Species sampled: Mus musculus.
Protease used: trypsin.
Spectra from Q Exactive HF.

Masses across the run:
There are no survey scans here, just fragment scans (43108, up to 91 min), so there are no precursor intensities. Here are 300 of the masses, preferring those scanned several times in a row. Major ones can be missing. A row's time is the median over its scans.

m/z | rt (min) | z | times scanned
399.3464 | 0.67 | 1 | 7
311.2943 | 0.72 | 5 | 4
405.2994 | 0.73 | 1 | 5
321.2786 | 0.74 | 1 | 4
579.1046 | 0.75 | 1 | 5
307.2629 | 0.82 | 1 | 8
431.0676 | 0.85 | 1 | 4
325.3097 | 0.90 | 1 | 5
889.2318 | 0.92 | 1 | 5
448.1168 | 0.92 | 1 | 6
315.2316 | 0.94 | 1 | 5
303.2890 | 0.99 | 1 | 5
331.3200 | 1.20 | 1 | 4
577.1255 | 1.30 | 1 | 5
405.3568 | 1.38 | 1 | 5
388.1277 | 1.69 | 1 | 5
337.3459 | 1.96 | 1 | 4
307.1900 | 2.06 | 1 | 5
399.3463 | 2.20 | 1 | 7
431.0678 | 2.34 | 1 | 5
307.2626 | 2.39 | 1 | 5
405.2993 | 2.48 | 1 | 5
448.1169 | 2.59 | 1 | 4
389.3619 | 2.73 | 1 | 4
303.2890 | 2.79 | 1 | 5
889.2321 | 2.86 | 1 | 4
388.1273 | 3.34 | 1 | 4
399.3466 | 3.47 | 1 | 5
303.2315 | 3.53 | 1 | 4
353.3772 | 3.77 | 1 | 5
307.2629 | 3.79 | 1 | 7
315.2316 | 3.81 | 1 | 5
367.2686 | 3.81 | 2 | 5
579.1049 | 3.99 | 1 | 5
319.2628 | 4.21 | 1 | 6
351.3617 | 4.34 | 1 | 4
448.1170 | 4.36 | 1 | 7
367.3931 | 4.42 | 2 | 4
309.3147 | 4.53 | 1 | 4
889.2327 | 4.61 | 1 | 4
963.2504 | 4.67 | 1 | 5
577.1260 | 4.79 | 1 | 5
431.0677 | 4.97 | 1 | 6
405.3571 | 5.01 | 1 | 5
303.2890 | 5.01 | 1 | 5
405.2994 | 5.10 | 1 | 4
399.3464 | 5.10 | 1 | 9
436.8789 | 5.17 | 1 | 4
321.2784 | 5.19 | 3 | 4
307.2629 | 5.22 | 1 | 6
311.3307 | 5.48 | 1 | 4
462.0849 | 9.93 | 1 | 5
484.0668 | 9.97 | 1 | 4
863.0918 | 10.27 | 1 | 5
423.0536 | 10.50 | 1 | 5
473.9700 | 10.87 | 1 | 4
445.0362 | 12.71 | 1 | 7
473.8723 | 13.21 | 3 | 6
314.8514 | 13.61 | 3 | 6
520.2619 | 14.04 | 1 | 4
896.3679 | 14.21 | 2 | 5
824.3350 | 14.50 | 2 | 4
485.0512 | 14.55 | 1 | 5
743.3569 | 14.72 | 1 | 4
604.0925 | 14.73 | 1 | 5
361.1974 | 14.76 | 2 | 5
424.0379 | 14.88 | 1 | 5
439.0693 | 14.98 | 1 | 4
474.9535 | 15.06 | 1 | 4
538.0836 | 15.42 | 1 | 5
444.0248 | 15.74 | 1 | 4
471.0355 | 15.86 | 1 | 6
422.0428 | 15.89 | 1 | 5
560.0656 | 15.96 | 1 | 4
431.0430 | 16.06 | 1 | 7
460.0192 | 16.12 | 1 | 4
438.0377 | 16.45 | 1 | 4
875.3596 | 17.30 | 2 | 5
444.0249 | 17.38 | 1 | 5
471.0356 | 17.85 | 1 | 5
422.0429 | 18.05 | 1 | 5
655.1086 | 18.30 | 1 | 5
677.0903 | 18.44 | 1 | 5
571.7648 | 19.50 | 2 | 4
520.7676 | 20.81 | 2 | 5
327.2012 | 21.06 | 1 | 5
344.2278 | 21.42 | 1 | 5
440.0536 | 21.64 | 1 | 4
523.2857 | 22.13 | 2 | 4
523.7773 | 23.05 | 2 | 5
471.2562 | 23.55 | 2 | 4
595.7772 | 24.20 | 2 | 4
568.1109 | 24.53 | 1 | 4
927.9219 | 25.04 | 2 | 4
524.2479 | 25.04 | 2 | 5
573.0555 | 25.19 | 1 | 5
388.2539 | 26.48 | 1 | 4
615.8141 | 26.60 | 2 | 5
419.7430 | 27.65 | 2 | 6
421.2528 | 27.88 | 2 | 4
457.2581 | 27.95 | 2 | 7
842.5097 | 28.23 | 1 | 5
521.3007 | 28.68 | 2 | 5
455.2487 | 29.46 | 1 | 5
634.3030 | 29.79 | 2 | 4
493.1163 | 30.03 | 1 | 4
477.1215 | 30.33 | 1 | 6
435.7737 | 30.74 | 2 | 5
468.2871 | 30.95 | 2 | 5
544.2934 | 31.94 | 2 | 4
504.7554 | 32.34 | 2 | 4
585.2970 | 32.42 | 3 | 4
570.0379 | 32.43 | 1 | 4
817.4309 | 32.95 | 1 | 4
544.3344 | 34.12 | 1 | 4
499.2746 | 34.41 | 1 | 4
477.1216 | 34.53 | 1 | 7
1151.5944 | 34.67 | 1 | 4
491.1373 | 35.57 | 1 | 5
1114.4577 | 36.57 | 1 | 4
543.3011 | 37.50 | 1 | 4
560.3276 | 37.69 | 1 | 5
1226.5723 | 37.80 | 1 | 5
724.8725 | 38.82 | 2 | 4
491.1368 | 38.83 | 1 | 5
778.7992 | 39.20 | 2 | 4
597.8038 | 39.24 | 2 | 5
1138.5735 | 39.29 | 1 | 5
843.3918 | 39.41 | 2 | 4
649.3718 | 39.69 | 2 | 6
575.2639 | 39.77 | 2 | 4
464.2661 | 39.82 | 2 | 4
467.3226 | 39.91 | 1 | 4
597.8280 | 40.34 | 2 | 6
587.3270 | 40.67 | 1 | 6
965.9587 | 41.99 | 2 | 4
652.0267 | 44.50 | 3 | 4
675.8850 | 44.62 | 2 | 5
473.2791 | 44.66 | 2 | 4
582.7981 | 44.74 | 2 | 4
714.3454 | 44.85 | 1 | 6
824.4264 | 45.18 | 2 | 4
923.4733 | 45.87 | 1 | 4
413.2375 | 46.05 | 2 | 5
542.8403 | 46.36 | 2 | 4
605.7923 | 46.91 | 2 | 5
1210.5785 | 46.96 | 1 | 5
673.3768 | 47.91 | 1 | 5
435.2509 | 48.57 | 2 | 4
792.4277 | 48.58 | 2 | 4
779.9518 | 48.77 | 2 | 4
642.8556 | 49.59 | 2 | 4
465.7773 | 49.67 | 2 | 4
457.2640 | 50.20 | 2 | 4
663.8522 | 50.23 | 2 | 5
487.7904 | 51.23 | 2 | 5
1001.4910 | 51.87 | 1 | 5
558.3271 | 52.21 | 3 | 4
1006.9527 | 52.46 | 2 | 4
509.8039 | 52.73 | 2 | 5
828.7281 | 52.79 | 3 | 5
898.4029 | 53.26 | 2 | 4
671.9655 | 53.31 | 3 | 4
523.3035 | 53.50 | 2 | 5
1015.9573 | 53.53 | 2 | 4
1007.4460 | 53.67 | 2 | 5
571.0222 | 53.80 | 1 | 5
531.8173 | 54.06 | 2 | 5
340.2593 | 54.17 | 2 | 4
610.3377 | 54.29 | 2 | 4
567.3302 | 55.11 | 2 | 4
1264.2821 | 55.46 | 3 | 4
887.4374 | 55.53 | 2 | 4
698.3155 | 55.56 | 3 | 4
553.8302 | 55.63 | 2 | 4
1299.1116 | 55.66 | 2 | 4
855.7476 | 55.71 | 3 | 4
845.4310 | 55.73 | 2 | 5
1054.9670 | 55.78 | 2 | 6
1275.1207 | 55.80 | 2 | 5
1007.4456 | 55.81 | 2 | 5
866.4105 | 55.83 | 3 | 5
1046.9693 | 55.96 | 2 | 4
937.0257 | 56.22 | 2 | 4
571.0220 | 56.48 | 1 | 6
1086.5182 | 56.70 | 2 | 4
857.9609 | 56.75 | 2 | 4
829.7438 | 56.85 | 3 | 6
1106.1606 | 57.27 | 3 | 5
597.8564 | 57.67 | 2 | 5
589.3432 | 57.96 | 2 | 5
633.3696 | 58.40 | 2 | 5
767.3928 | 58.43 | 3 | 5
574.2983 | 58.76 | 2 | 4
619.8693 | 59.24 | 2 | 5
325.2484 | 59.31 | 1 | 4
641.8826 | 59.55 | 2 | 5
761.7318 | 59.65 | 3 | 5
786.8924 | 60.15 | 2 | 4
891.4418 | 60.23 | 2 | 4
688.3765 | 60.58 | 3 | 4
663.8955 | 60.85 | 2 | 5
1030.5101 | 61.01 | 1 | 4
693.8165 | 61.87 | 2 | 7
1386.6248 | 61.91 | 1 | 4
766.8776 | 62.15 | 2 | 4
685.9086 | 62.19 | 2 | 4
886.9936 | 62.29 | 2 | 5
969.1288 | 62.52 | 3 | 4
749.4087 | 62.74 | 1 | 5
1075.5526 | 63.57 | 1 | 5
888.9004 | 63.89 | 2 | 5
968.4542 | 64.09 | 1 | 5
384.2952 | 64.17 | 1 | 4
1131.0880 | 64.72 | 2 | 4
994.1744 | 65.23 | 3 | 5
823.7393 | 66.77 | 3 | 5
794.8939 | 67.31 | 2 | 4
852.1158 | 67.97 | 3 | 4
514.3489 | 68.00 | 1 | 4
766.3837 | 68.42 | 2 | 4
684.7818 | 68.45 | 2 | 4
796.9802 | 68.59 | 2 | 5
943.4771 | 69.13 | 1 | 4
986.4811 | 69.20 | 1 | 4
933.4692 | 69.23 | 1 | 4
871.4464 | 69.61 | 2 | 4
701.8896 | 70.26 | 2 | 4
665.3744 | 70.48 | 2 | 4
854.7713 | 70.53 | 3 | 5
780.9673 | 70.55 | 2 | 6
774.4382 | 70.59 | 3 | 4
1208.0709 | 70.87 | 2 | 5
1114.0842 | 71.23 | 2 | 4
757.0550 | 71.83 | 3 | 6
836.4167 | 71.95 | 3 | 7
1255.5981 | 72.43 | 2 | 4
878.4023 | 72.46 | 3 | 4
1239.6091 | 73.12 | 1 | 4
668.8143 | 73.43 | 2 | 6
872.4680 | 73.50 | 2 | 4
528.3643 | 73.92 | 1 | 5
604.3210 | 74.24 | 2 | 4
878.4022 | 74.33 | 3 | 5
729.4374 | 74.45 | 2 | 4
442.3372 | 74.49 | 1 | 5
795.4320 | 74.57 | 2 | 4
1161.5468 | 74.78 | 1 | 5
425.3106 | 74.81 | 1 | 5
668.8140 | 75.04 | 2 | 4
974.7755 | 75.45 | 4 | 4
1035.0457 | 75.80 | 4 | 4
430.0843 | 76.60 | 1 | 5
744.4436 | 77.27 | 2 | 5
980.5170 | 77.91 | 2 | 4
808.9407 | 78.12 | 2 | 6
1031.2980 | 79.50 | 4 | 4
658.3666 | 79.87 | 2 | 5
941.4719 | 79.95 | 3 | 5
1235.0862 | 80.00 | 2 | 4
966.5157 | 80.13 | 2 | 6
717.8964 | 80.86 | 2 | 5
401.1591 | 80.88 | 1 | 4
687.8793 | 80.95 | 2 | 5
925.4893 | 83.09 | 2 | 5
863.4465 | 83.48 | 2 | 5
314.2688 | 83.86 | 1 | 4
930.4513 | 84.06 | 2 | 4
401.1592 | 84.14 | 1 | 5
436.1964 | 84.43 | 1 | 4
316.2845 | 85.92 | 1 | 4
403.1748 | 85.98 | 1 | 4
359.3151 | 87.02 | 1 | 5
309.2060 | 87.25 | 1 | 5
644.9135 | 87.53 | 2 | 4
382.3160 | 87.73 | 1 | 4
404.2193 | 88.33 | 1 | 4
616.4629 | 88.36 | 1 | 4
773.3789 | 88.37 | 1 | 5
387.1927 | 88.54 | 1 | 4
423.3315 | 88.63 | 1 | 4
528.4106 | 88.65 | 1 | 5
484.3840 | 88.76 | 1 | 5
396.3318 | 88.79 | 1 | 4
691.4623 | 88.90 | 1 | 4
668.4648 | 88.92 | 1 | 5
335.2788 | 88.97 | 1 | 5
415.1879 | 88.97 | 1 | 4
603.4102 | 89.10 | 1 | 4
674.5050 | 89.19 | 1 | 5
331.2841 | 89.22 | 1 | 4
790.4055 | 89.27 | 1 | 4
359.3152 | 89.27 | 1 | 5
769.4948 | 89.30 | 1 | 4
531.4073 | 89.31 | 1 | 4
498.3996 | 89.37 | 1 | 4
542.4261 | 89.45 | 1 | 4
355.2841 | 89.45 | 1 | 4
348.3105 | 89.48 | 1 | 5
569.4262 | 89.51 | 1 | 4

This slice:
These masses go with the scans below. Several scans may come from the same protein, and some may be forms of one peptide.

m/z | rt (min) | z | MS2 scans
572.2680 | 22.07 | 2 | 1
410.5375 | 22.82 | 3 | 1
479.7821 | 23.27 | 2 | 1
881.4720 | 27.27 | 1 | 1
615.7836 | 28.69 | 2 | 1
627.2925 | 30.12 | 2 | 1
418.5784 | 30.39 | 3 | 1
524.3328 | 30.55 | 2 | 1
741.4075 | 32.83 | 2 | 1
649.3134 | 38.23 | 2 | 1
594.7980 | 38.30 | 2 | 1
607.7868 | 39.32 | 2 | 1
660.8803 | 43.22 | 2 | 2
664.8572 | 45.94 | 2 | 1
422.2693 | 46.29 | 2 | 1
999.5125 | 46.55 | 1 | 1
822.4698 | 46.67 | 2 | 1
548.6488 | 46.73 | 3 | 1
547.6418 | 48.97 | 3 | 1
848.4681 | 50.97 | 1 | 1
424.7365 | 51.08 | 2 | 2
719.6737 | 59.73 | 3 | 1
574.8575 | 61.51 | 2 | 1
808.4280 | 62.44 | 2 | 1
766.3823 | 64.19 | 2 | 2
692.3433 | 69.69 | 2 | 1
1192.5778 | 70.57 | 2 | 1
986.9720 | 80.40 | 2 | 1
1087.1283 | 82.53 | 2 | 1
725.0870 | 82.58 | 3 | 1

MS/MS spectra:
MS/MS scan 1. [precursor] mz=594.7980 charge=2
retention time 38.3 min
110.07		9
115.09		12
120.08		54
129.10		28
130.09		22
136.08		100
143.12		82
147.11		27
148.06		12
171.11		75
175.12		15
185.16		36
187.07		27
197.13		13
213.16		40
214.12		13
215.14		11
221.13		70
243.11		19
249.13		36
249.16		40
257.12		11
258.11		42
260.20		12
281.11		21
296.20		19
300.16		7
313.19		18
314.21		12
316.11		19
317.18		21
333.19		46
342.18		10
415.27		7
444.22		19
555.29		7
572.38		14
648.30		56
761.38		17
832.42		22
Leading candidate: VAADALGEEWK (prob. 99%)
From: Small ribosomal subunit protein eS6 (Rps6, P62754)
Marked peaks:
  147.11 y1
  333.19 y2
  648.30 y5
  761.38 y6
  832.42 y7
  171.11 b2
  129.10 y1-H2O
  130.09 y1-NH3
  444.22 y3-H2O
  143.12 a2
  258.11 internal AAD
  300.16 internal DAL
  316.11 internal GEE

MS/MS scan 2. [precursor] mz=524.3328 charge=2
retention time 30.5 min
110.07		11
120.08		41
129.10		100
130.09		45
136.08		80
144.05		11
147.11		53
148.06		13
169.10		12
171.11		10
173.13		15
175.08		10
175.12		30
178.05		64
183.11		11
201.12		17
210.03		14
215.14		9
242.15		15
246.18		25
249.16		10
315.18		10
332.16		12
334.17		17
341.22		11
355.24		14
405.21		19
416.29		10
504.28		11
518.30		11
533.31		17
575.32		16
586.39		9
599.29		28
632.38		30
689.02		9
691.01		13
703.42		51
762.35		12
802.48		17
Leading candidate: KGYLAVAVVK (prob. 99%)
From: Serotransferrin (TF, Q29443, Bos taurus), a common contaminant
Marked peaks:
  147.11 y1
  246.18 y2
  416.29 y4
  586.39 y6
  533.31 b5
  632.38 b6
  703.42 b7
  802.48 b8
  129.10 y1-H2O
  130.09 y1-NH3
  169.10 b2-NH3
  332.16 b3-NH3
  242.15 internal AVA
  334.17 internal GYL
  341.22 internal AVAV
  355.24 internal LAVA
  405.21 internal GYLA
  136.08 imm. Y

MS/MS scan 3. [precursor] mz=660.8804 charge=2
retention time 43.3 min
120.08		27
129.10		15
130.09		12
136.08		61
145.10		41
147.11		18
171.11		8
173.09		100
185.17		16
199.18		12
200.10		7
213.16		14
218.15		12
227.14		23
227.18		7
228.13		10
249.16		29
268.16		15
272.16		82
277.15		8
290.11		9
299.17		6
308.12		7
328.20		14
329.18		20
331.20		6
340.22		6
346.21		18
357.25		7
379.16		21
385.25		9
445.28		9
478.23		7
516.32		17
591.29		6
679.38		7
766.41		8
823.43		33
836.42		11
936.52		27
Leading candidate: TAVLLGSYAVQAK (prob. 99%)
From: Ezrin (Ezr, P26040)
Marked peaks:
  147.11 y1
  218.15 y2
  346.21 y3
  445.28 y4
  516.32 y5
  679.38 y6
  766.41 y7
  823.43 y8
  936.52 y9
  173.09 b2
  272.16 b3
  385.25 b4
  129.10 y1-H2O
  130.09 y1-NH3
  328.20 y3-H2O
  329.18 y3-NH3
  145.10 a2
  357.25 a4
  171.11 internal AV
  185.17 internal VL-CO
  199.18 internal LL-CO
  200.10 internal QA
  213.16 internal VL
  227.18 internal LL
  228.13 internal VQ
  290.11 internal GSY-H2O
  299.17 internal AVQ
  308.12 internal GSY
  379.16 internal GSYA
  136.08 imm. Y

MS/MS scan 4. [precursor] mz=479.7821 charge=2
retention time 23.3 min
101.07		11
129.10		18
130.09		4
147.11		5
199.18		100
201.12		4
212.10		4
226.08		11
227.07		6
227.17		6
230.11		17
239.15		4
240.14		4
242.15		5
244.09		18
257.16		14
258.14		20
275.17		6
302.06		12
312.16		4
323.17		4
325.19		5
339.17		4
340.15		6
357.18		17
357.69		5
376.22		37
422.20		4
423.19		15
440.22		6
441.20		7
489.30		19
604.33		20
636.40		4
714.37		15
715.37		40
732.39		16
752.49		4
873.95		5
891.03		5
Leading candidate: LIQDITQK (prob. 99%)
From: Ezrin (Ezr, P26040)
Marked peaks:
  147.11 y1
  275.17 y2
  376.22 y3
  489.30 y4
  604.33 y5
  732.39 y6
  227.17 b2
  129.10 y1-H2O
  130.09 y1-NH3
  257.16 y2-H2O
  258.14 y2-NH3
  714.37 y6-H2O
  715.37 y6-NH3
  357.69 y6-H2O^2
  199.18 a2
  212.10 internal TQ-H2O
  230.11 internal TQ
  242.15 internal IQ
  244.09 internal QD
  357.18 internal IQD
  101.07 imm. Q

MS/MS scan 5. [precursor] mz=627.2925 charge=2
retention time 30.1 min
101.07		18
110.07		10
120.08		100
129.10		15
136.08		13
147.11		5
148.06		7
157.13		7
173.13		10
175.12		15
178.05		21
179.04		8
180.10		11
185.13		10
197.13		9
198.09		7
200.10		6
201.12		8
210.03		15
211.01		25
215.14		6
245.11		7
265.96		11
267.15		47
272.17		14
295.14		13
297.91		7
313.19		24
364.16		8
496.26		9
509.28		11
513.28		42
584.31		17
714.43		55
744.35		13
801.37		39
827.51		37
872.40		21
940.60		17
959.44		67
Leading candidate: FFSAGC(cam)APGSPR (prob. 99%)
From: Serotransferrin (TF, Q29443, Bos taurus), a common contaminant
Marked peaks:
  175.12 y1
  272.17 y2
  513.28 y5
  584.31 y6
  744.35 y7
  801.37 y8
  872.40 y9
  959.44 y10
  295.14 b2
  496.26 y5-NH3
  364.16 b3-H2O
  267.15 a2
  120.08 imm. F

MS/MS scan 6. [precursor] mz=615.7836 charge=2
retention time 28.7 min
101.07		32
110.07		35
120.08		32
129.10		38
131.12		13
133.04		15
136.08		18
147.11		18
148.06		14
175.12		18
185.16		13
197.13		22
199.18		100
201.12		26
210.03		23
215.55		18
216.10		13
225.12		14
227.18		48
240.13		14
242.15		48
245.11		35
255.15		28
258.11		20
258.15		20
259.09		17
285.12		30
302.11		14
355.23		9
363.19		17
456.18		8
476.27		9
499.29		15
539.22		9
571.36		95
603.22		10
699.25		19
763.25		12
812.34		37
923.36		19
Leading candidate: ILQLC(cam)M(ox)GNHE (prob. 99%)
From: Ezrin (Ezr, P26040)
Marked peaks:
  148.06 y1
  285.12 y2
  456.18 y4
  603.22 y5
  302.11 y5^2
  763.25 y6
  227.18 b2
  355.23 b3
  539.22 y5-CH4SO
  699.25 y6-CH4SO
  812.34 y7-CH4SO
  199.18 a2
  101.07 imm. Q
  110.07 imm. H
  133.04 imm. C(cam)

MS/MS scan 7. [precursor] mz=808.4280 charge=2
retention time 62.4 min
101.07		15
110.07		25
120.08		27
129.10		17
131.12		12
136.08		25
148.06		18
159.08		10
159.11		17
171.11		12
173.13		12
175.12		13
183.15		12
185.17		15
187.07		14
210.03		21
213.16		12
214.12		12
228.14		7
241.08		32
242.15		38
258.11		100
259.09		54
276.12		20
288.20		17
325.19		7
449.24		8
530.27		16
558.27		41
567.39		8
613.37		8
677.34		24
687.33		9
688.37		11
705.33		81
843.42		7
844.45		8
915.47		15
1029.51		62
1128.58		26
Leading candidate: SVYAHFPINVVIQE (prob. 99%)
From: Large ribosomal subunit protein uL6 (Rpl9, P51410)
Marked peaks:
  148.06 y1
  276.12 y2
  558.27 b5
  705.33 b6
  915.47 b8
  1029.51 b9
  1128.58 b10
  258.11 y2-H2O
  259.09 y2-NH3
  687.33 b6-H2O
  449.24 b8-H2O^2
  159.11 a2
  530.27 a5
  677.34 a6
  185.17 internal VI-CO
  213.16 internal VI
  214.12 internal NV
  228.14 internal IN
  242.15 internal IQ
  325.19 internal PIN
  101.07 imm. Q
  110.07 imm. H
  120.08 imm. F
  136.08 imm. Y

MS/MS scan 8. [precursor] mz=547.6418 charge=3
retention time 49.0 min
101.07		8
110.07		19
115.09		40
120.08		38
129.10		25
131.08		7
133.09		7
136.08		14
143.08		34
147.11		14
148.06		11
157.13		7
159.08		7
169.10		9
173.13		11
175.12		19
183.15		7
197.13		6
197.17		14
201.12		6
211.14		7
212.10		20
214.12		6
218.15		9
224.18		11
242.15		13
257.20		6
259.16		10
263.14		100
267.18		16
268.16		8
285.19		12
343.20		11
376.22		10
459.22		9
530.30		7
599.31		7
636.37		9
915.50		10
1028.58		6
Leading candidate: AAASALQIAAHTAFVAK (prob. 99%)
From: Lamina-associated polypeptide 2, isoforms alpha/zeta (Tmpo, Q61033)
Marked peaks:
  147.11 y1
  218.15 y2
  268.16 y5^2
  636.37 y6
  915.50 y9
  143.08 b2
  214.12 b3
  129.10 y1-H2O
  201.12 y2-NH3
  115.09 a2
  343.20 internal ASAL
  101.07 imm. Q
  110.07 imm. H
  120.08 imm. F

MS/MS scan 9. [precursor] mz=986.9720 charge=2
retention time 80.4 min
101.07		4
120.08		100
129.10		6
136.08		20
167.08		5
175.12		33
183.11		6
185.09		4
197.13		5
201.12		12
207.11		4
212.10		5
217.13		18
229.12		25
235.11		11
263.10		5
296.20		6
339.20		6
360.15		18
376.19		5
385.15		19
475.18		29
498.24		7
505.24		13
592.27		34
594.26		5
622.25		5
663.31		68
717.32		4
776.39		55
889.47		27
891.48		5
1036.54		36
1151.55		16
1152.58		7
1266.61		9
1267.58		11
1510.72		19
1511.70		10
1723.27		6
Leading candidate: LDFSPFDDFLLASGSADR (prob. 99%)
From: Coronin-7 (Coro7, Q9D2V7)
Marked peaks:
  175.12 y1
  505.24 y5
  592.27 y6
  663.31 y7
  776.39 y8
  889.47 y9
  1036.54 y10
  1266.61 y12
  1510.72 y14
  229.12 b2
  376.19 b3
  201.12 a2
  167.08 internal SP-H2O
  185.09 internal SP
  207.11 internal FS-CO
  235.11 internal FS
  263.10 internal DF
  360.15 internal PFD
  475.18 internal PFDD
  622.25 internal PFDDF
  120.08 imm. F

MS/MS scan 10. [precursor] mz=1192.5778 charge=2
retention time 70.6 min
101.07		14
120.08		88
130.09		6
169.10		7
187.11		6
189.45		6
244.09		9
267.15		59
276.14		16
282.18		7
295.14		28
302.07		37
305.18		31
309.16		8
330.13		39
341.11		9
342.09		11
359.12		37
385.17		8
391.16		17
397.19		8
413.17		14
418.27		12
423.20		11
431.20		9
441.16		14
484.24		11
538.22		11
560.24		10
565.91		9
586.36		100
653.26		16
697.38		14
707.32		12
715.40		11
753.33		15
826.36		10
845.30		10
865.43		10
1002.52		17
Leading candidate: FFQDDVFPDTAVTWEPALSAK (prob. 90%)
From: Coronin-7 (Coro7, Q9D2V7)
Marked peaks:
  305.18 y3
  418.27 y4
  586.36 y6
  715.40 y7
  1002.52 y9
  295.14 b2
  423.20 b3
  538.22 b4
  653.26 b5
  130.09 y1-NH3
  697.38 y7-H2O
  267.15 a2
  169.10 internal PA
  244.09 internal QD
  276.14 internal FQ
  282.18 internal PAL
  330.13 internal DDV
  359.12 internal QDD
  385.17 internal PDTA
  391.16 internal FQD
  484.24 internal PDTAV
  101.07 imm. Q
  120.08 imm. F

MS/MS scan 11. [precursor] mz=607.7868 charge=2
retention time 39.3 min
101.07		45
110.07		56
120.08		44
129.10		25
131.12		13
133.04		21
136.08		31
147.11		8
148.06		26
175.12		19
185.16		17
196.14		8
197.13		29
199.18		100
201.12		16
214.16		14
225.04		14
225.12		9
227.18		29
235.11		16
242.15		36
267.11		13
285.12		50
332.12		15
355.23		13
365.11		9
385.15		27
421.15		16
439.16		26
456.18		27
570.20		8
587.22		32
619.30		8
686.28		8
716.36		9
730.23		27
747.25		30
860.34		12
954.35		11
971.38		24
Against scan 6, the neutral mass is about 15.99 Da lighter. Recurring here: scan 6's b2, b3, y1, y2 and y4. Shifted by that mass: that scan's y5 to 587.22, y6 to 747.25.
Leading candidate: ILQLC(cam)MGNHE (prob. 99%)
From: Ezrin (Ezr, P26040)
Marked peaks:
  148.06 y1
  285.12 y2
  456.18 y4
  587.22 y5
  747.25 y6
  860.34 y7
  227.18 b2
  355.23 b3
  267.11 y2-H2O
  439.16 y4-NH3
  570.20 y5-NH3
  730.23 y6-NH3
  971.38 y8-NH3
  199.18 a2
  214.16 internal LQ-CO
  242.15 internal LQ
  101.07 imm. Q
  110.07 imm. H
  133.04 imm. C(cam)

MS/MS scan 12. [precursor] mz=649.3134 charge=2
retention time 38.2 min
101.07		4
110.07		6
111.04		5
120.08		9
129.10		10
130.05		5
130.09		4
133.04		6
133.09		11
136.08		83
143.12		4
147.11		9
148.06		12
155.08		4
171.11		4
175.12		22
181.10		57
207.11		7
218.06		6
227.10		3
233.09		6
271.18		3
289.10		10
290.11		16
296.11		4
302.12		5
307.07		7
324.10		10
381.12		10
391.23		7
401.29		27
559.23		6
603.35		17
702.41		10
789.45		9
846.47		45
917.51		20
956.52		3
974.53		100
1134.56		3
Leading candidate: YC(cam)GAGSVSDIIR (prob. 99%)
From: Serine/threonine-protein kinase 3 (Stk3, Q9JI10) (or a close relative)
Marked peaks:
  175.12 y1
  401.29 y3
  603.35 y5
  702.41 y6
  789.45 y7
  846.47 y8
  917.51 y9
  974.53 y10
  1134.56 y11
  324.10 b2
  381.12 b3
  271.18 y2-NH3
  956.52 y10-H2O
  296.11 a2
  218.06 internal C(cam)G
  289.10 internal C(cam)GA
  133.04 imm. C(cam)
  136.08 imm. Y

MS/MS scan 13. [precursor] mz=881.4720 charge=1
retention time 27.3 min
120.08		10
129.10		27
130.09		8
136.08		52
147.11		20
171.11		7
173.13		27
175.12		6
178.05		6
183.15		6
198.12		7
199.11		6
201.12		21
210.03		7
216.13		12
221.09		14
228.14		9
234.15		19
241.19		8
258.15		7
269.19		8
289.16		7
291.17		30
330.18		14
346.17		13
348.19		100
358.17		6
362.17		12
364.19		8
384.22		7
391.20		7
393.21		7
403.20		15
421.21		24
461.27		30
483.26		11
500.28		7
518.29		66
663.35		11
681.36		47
Leading candidate: SLYGLGGSK (prob. 99%)
From: Keratin, type II cytoskeletal 6A (KRT6A, P02538, Homo sapiens) (or a close relative), a common contaminant
Marked peaks:
  147.11 y1
  234.15 y2
  291.17 y3
  348.19 y4
  461.27 y5
  518.29 y6
  681.36 y7
  201.12 b2
  364.19 b3
  421.21 b4
  129.10 y1-H2O
  216.13 y2-H2O
  330.18 y4-H2O
  500.28 y6-H2O
  663.35 y7-H2O
  403.20 b4-H2O
  173.13 a2
  393.21 a4
  171.11 internal GL
  221.09 internal YG
  228.14 internal GLG
  136.08 imm. Y

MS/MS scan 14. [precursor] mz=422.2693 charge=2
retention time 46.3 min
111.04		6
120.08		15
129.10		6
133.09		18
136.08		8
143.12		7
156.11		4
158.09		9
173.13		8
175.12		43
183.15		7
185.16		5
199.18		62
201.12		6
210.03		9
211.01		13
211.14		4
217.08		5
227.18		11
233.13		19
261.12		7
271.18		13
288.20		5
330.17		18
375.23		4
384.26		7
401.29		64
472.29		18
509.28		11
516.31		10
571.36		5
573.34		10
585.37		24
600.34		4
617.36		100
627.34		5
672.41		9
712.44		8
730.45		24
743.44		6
Leading candidate: LIESLLR (prob. 90%)
From: CCR4-NOT transcription complex subunit 1 (Cnot1, Q6ZQ08) (or a close relative)
Marked peaks:
  175.12 y1
  288.20 y2
  401.29 y3
  617.36 y5
  730.45 y6
  227.18 b2
  158.09 y1-NH3
  271.18 y2-NH3
  384.26 y3-NH3
  600.34 y5-NH3
  712.44 y6-H2O
  199.18 a2
  173.13 internal SL-CO
  201.12 internal SL
  217.08 internal ES
  330.17 internal IES

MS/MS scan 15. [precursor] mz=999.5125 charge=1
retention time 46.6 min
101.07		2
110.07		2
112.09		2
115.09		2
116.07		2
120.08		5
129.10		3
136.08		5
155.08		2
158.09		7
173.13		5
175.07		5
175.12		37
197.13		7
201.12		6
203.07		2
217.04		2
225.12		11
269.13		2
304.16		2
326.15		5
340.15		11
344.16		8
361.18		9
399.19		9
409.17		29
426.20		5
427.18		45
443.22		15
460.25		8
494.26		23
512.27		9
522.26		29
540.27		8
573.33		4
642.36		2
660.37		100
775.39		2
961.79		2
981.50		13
Leading candidate: (pyro)-QLDSIVGER (prob. 99%)
From: Keratin, type II cytoskeletal 6A (KRT6A, P02538, Homo sapiens) (or a close relative), a common contaminant
Marked peaks:
  175.12 y1
  304.16 y2
  361.18 y3
  460.25 y4
  573.33 y5
  660.37 y6
  775.39 y7
  225.12 b2
  340.15 b3
  427.18 b4
  540.27 b5
  443.22 y4-NH3
  642.36 y6-H2O
  409.17 b4-H2O
  522.26 b5-H2O
  197.13 a2
  399.19 a4
  512.27 a5
  981.50 precursor-H2O
  173.13 internal SI-CO
  175.07 internal DS-CO
  201.12 internal SI
  203.07 internal DS
  101.07 imm. Q
  112.09 imm. R-NH3

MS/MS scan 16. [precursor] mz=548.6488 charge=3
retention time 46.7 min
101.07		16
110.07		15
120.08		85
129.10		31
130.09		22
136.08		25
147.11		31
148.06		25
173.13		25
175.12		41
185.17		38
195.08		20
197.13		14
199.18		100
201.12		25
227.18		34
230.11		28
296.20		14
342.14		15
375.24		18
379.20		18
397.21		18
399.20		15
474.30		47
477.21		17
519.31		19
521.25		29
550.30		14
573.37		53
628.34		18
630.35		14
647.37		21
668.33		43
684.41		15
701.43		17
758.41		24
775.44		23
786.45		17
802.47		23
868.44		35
Leading candidate: LVSNSAALIQQATTVK (prob. 90%)
From: Large ribosomal subunit protein uL6 (Rpl9, P51410)
Marked peaks:
  147.11 y1
  519.31 y5
  647.37 y6
  775.44 y7
  129.10 y1-H2O
  130.09 y1-NH3
  630.35 y6-NH3
  758.41 y7-NH3
  397.21 b4-NH3
  185.17 a2
  101.07 imm. Q

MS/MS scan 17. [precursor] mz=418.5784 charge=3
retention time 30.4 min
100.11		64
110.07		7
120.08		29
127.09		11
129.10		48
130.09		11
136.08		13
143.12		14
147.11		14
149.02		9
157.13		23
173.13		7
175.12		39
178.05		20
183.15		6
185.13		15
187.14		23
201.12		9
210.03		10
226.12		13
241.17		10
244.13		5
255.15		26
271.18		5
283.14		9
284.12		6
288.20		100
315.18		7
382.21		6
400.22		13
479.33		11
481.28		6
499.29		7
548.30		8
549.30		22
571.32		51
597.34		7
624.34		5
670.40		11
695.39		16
Leading candidate: IAVGDKVPADIR (prob. 90%)
From: Sarcoplasmic/endoplasmic reticulum calcium ATPase 2 (Atp2a2, O55143)
Marked peaks:
  175.12 y1
  288.20 y2
  571.32 y5
  185.13 b2
  271.18 y2-NH3
  157.13 a2
  284.12 internal PAD
  400.22 internal VGDK

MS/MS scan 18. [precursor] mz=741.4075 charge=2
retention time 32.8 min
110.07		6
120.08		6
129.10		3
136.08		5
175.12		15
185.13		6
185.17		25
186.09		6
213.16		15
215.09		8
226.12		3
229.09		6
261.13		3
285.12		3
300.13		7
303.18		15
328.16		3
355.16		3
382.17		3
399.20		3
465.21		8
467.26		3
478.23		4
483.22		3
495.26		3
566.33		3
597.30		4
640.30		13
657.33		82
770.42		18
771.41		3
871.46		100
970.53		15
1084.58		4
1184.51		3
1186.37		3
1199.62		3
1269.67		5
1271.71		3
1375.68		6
Leading candidate: LVANNVTLPAGEQR (prob. 99%)
From: Lamina-associated polypeptide 2, isoforms alpha/zeta (Tmpo, Q61033)
Marked peaks:
  175.12 y1
  303.18 y2
  657.33 y6
  770.42 y7
  871.46 y8
  970.53 y9
  1084.58 y10
  213.16 b2
  640.30 y6-NH3
  495.26 b5-NH3
  185.17 a2
  186.09 internal AN
  226.12 internal PAG
  229.09 internal NN
  300.13 internal ANN
  328.16 internal NNV
  355.16 internal PAGE
  399.20 internal VANN
  483.22 internal PAGEQ

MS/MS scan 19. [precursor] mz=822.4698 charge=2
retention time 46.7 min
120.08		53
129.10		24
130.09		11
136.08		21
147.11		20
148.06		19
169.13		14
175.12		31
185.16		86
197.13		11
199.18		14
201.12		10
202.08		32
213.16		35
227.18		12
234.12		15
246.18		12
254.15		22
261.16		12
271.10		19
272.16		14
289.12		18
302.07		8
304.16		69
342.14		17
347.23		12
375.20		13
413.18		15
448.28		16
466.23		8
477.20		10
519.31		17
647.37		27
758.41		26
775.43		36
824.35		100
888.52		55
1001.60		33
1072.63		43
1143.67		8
Same neutral mass as scan 16, in a different charge state and at about the same time. Recurring here: that scan's y1, y5, y6 and y7.
Leading candidate: LVSNSAALIQQATTVK (prob. 99%)
From: Large ribosomal subunit protein uL6 (Rpl9, P51410)
Marked peaks:
  147.11 y1
  246.18 y2
  347.23 y3
  448.28 y4
  519.31 y5
  647.37 y6
  775.43 y7
  888.52 y8
  1001.60 y9
  1072.63 y10
  1143.67 y11
  213.16 b2
  129.10 y1-H2O
  130.09 y1-NH3
  758.41 y7-NH3
  185.16 a2
  199.18 internal LI-CO
  201.12 internal TV
  202.08 internal SN
  227.18 internal LI
  271.10 internal SNS-H2O
  289.12 internal SNS

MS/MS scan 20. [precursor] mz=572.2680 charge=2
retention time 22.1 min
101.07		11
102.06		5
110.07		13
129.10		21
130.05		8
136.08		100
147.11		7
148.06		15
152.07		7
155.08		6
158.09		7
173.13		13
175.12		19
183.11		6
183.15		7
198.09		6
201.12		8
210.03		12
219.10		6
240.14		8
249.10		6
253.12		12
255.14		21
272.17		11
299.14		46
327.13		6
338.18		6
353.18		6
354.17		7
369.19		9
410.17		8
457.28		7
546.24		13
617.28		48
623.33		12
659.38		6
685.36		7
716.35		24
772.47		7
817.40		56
Leading candidate: YYTVAC(cam)NPR (prob. 99%)
From: Eosinophil cationic-type ribonuclease 3 (Ear3, O35290) (or a close relative)
Marked peaks:
  175.12 y1
  272.17 y2
  546.24 y4
  617.28 y5
  716.35 y6
  817.40 y7
  327.13 b2
  158.09 y1-NH3
  255.14 y2-NH3
  369.19 y3-NH3
  410.17 b3-H2O
  299.14 a2
  173.13 internal TV-CO
  183.11 internal TV-H2O
  201.12 internal TV
  136.08 imm. Y

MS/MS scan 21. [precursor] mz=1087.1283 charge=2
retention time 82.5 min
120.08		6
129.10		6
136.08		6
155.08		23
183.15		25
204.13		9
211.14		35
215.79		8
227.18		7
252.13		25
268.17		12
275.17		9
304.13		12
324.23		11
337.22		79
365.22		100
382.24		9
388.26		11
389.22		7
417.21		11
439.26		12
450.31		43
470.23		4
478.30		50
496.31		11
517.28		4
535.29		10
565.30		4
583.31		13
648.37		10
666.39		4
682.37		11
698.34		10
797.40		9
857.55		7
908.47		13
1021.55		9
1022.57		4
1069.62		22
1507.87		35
Leading candidate: TSPGPLIPLLDPDSGLLVLAGK (prob. 90%)
From: Coronin-7 (Coro7, Q9D2V7)
Marked peaks:
  204.13 y2
  275.17 y3
  388.26 y4
  857.55 y9
  1069.62 y11
  1507.87 y15
  666.39 b7
  129.10 y1-H2O
  535.29 b6-H2O
  648.37 b7-H2O

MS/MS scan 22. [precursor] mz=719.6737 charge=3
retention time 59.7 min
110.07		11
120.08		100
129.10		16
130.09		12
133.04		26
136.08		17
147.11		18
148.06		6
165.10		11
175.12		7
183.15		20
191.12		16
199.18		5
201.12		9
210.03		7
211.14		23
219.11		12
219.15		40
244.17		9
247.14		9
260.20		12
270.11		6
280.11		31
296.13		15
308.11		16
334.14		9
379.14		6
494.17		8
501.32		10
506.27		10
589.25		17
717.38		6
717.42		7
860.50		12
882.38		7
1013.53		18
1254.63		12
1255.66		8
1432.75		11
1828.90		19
Leading candidate: VFC(cam)FADYPC(cam)HTVATDILK (prob. 80%)
From: CCR4-NOT transcription complex subunit 1 (Cnot1, Q6ZQ08), if the peptide is right
Marked peaks:
  147.11 y1
  260.20 y2
  860.50 y8
  1254.63 y11
  247.14 b2
  129.10 y1-H2O
  130.09 y1-NH3
  219.15 a2
  334.14 internal FAD
  379.14 internal C(cam)FA
  494.17 internal C(cam)FAD
  110.07 imm. H
  120.08 imm. F
  133.04 imm. C(cam)
  136.08 imm. Y

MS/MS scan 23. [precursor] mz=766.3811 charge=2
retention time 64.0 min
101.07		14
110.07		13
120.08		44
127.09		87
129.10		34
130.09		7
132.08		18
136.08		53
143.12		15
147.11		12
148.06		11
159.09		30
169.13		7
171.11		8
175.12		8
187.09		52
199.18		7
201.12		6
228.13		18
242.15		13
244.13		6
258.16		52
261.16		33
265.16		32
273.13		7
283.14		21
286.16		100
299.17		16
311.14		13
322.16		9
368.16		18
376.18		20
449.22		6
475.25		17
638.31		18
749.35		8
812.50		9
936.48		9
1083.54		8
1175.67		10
Leading candidate: VWYFGLQYVDNK (prob. 99%)
From: Ezrin (Ezr, P26040)
Marked peaks:
  147.11 y1
  261.16 y2
  376.18 y3
  475.25 y4
  638.31 y5
  936.48 y8
  286.16 b2
  449.22 b3
  129.10 y1-H2O
  130.09 y1-NH3
  244.13 y2-NH3
  749.35 y6-NH3
  258.16 a2
  143.12 internal GL-CO
  171.11 internal GL
  242.15 internal LQ
  283.14 internal YF-CO
  299.17 internal GLQ
  311.14 internal YF
  368.16 internal YFG
  101.07 imm. Q
  120.08 imm. F
  136.08 imm. Y
  159.09 imm. W

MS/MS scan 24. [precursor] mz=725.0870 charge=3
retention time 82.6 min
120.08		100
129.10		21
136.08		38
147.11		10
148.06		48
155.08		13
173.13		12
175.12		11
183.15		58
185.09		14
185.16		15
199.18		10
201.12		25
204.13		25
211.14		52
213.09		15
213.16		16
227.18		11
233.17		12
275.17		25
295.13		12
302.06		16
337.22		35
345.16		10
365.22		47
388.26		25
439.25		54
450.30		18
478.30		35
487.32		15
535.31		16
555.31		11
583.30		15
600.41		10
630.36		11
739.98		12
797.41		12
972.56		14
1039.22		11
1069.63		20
The same neutral mass as scan 21, at another charge and at about the same time. The peaks in common include scan 21's y2, y3, y4 and y11.
Leading candidate: TSPGPLIPLLDPDSGLLVLAGK (prob. 90%)
From: Coronin-7 (Coro7, Q9D2V7)
Marked peaks:
  147.11 y1
  204.13 y2
  275.17 y3
  388.26 y4
  487.32 y5
  600.41 y6
  972.56 y10
  1069.63 y11
  535.31 y11^2
  129.10 y1-H2O

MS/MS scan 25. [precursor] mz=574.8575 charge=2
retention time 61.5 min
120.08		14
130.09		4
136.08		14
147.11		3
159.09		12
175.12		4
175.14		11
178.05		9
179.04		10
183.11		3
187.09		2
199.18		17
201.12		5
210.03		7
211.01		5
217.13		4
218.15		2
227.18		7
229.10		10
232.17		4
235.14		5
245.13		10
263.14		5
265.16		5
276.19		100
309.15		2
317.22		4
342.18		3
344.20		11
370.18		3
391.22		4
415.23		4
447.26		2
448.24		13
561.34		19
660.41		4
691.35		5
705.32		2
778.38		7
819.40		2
Leading candidate: LLYVVPFVAK (prob. 99%)
From: CCR4-NOT transcription complex subunit 1 (Cnot1, Q6ZQ08)
Marked peaks:
  147.11 y1
  218.15 y2
  317.22 y3
  561.34 y5
  660.41 y6
  227.18 b2
  130.09 y1-NH3
  201.12 y2-NH3
  447.26 y4-NH3
  199.18 a2
  344.20 internal VPF
  415.23 internal PFVA
  120.08 imm. F
  136.08 imm. Y

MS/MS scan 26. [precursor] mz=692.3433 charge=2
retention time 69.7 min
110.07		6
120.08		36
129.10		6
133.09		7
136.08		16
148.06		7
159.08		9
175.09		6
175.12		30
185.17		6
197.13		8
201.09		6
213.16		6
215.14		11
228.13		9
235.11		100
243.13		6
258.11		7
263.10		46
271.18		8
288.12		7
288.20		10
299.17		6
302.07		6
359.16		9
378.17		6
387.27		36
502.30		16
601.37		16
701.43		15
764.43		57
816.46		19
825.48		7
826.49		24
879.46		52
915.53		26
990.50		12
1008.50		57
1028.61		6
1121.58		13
Leading candidate: DFIEDYVDVLR (prob. 99%)
From: Bromodomain adjacent to zinc finger domain protein 1A (Baz1a, O88379)
Marked peaks:
  175.12 y1
  288.20 y2
  387.27 y3
  502.30 y4
  601.37 y5
  764.43 y6
  879.46 y7
  1008.50 y8
  1121.58 y9
  263.10 b2
  271.18 y2-NH3
  990.50 y8-H2O
  235.11 a2
  185.17 internal VL-CO
  213.16 internal VL
  215.14 internal IE-CO
  243.13 internal IE
  378.17 internal DYV
  120.08 imm. F
  136.08 imm. Y

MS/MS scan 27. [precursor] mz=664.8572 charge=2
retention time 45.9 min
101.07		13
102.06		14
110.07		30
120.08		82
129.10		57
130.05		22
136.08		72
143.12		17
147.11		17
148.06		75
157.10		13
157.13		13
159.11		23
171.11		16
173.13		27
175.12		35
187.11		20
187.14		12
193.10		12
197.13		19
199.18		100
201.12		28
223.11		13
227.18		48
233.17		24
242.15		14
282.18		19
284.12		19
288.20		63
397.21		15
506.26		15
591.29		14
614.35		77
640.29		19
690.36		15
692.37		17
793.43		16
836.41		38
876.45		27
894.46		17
Leading candidate: SVVSHSLTTLGVE (prob. 55%)
From: Lamina-associated polypeptide 2, isoforms alpha/zeta (Tmpo, Q61033), if the peptide is right
Marked peaks:
  148.06 y1
  187.11 b2
  130.05 y1-H2O
  692.37 b7-H2O
  793.43 b8-H2O
  397.21 b8-H2O^2
  894.46 b9-H2O
  159.11 a2
  102.06 imm. E
  110.07 imm. H

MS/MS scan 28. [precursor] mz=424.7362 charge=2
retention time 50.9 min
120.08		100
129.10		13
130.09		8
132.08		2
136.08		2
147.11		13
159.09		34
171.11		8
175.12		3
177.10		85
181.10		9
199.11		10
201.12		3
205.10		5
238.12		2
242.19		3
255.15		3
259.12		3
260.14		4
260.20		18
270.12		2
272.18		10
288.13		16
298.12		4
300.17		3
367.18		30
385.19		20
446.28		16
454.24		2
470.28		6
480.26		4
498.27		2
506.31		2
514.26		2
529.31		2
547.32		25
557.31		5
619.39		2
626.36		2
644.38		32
Leading candidate: GFPTWLK (prob. 98%)
From: Ezrin (Ezr, P26040)
Marked peaks:
  147.11 y1
  260.20 y2
  446.28 y3
  547.32 y4
  644.38 y5
  205.10 b2
  129.10 y1-H2O
  130.09 y1-NH3
  242.19 y2-H2O
  529.31 y4-H2O
  626.36 y5-H2O
  385.19 b4-H2O
  177.10 a2
  171.11 internal PT-CO
  181.10 internal PT-H2O
  199.11 internal PT
  260.14 internal TW-CO
  270.12 internal TW-H2O
  272.18 internal WL-CO
  288.13 internal TW
  300.17 internal WL
  498.27 internal PTWL
  120.08 imm. F
  159.09 imm. W

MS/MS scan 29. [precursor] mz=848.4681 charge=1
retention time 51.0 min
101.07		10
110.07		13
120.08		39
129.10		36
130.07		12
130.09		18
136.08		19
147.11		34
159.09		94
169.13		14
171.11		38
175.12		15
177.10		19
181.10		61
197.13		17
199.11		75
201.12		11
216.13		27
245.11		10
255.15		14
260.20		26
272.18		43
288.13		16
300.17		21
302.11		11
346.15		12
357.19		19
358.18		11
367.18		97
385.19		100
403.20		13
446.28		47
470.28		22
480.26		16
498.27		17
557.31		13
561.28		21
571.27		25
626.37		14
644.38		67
The same neutral mass as scan 28, at another charge and at about the same time. The peaks in common include that scan's y1, y2, y3 and y5.
Leading candidate: GFPTWLK (prob. 99%)
From: Ezrin (Ezr, P26040)
Marked peaks:
  147.11 y1
  260.20 y2
  446.28 y3
  644.38 y5
  403.20 b4
  129.10 y1-H2O
  626.37 y5-H2O
  385.19 b4-H2O
  571.27 b5-H2O
  177.10 a2
  171.11 internal PT-CO
  181.10 internal PT-H2O
  199.11 internal PT
  272.18 internal WL-CO
  288.13 internal TW
  300.17 internal WL
  498.27 internal PTWL
  120.08 imm. F
  159.09 imm. W

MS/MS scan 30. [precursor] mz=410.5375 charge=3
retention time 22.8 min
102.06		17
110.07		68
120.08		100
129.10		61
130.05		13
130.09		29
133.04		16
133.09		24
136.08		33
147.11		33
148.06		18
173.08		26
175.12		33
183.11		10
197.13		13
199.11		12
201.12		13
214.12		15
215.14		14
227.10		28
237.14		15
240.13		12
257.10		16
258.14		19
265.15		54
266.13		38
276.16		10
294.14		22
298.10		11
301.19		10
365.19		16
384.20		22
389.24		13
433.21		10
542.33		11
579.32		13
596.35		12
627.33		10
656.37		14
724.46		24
Leading candidate: FVHC(cam)APEIEK (prob. 75%)
From: CCR4-NOT transcription complex subunit 1 (Cnot1, Q6ZQ08), if the peptide is right
Marked peaks:
  147.11 y1
  276.16 y2
  389.24 y3
  384.20 b3
  129.10 y1-H2O
  130.09 y1-NH3
  258.14 y2-H2O
  102.06 imm. E
  110.07 imm. H
  120.08 imm. F
  133.04 imm. C(cam)

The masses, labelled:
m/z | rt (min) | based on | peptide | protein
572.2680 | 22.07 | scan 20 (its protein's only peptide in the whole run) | YYTVAC(cam)NPR | Ear3 (or a close relative) (rests on one peptide)
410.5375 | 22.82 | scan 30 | FVHC(cam)APEIEK (uncertain) | Cnot1, if the peptide is right
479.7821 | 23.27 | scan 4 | LIQDITQK | Ezr
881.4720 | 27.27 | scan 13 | SLYGLGGSK | KRT6A of Homo sapiens (or a close relative), a contaminant
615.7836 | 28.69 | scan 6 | ILQLC(cam)M(ox)GNHE | Ezr
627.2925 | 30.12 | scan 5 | FFSAGC(cam)APGSPR | TF of Bos taurus, a contaminant
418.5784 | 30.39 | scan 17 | IAVGDKVPADIR | Atp2a2
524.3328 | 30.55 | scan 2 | KGYLAVAVVK | TF of Bos taurus, a contaminant
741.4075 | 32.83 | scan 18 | LVANNVTLPAGEQR | Tmpo
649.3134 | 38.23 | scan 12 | YC(cam)GAGSVSDIIR | Stk3 (or a close relative)
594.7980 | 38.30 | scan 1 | VAADALGEEWK | Rps6
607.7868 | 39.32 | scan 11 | ILQLC(cam)MGNHE | Ezr
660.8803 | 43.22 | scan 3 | TAVLLGSYAVQAK | Ezr
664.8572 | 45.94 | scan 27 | SVVSHSLTTLGVE (uncertain) | Tmpo, if the peptide is right
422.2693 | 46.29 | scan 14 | LIESLLR | Cnot1 (or a close relative)
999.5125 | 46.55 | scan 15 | (pyro)-QLDSIVGER | KRT6A of Homo sapiens (or a close relative), a contaminant
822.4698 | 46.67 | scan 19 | LVSNSAALIQQATTVK | Rpl9
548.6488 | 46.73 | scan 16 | LVSNSAALIQQATTVK | Rpl9
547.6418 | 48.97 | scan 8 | AAASALQIAAHTAFVAK | Tmpo
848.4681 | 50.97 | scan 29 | GFPTWLK | Ezr
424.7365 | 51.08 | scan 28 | GFPTWLK | Ezr
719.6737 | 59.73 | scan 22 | VFC(cam)FADYPC(cam)HTVATDILK (uncertain) | Cnot1, if the peptide is right
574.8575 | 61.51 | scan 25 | LLYVVPFVAK | Cnot1
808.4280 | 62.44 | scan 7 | SVYAHFPINVVIQE | Rpl9
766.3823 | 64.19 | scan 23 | VWYFGLQYVDNK | Ezr
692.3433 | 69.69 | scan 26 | DFIEDYVDVLR | Baz1a
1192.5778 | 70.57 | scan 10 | FFQDDVFPDTAVTWEPALSAK | Coro7
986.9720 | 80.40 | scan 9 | LDFSPFDDFLLASGSADR | Coro7
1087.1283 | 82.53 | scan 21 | TSPGPLIPLLDPDSGLLVLAGK | Coro7
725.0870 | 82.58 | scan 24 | TSPGPLIPLLDPDSGLLVLAGK | Coro7

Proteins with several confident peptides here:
- Scans 2 and 5: 2 peptides of Serotransferrin (TF, Q29443, Bos taurus), a common contaminant. These scans cover residues 447-456 and 502-513 of its 704 residues.
- Scans 3, 4, 6, 11, 23, 28 and 29: 5 peptides of Ezrin (Ezr, P26040). These scans cover residues 42-60, 93-100, 121-133 and 280-289 of its 586 residues.
- Scans 7, 16 and 19: 2 peptides of Large ribosomal subunit protein uL6 (Rpl9, P51410). These scans cover residues 94-107 and 153-168 of its 192 residues.
- Scans 8 and 18: 2 peptides of Lamina-associated polypeptide 2, isoforms alpha/zeta (Tmpo, Q61033). These scans cover residues 20-33 and 574-590 of its 693 residues. Scan 27 may belong here too.
- Scans 9, 10, 21 and 24: 3 peptides of Coronin-7 (Coro7, Q9D2V7). These scans cover residues 83-100, 259-280 and 819-839 of its 922 residues.
- Scans 13 and 15: 2 peptides of Keratin, type II cytoskeletal 6A (KRT6A, P02538, Homo sapiens), a common contaminant. These scans cover residues 60-68 and 224-232 of its 564 residues.
- Scans 14 and 25: 2 peptides of CCR4-NOT transcription complex subunit 1 (Cnot1, Q6ZQ08). These scans cover residues 453-459 and 1231-1240 of its 2375 residues. 1 of the peptides could also come from a close relative. Scans 22 and 30 may belong here too.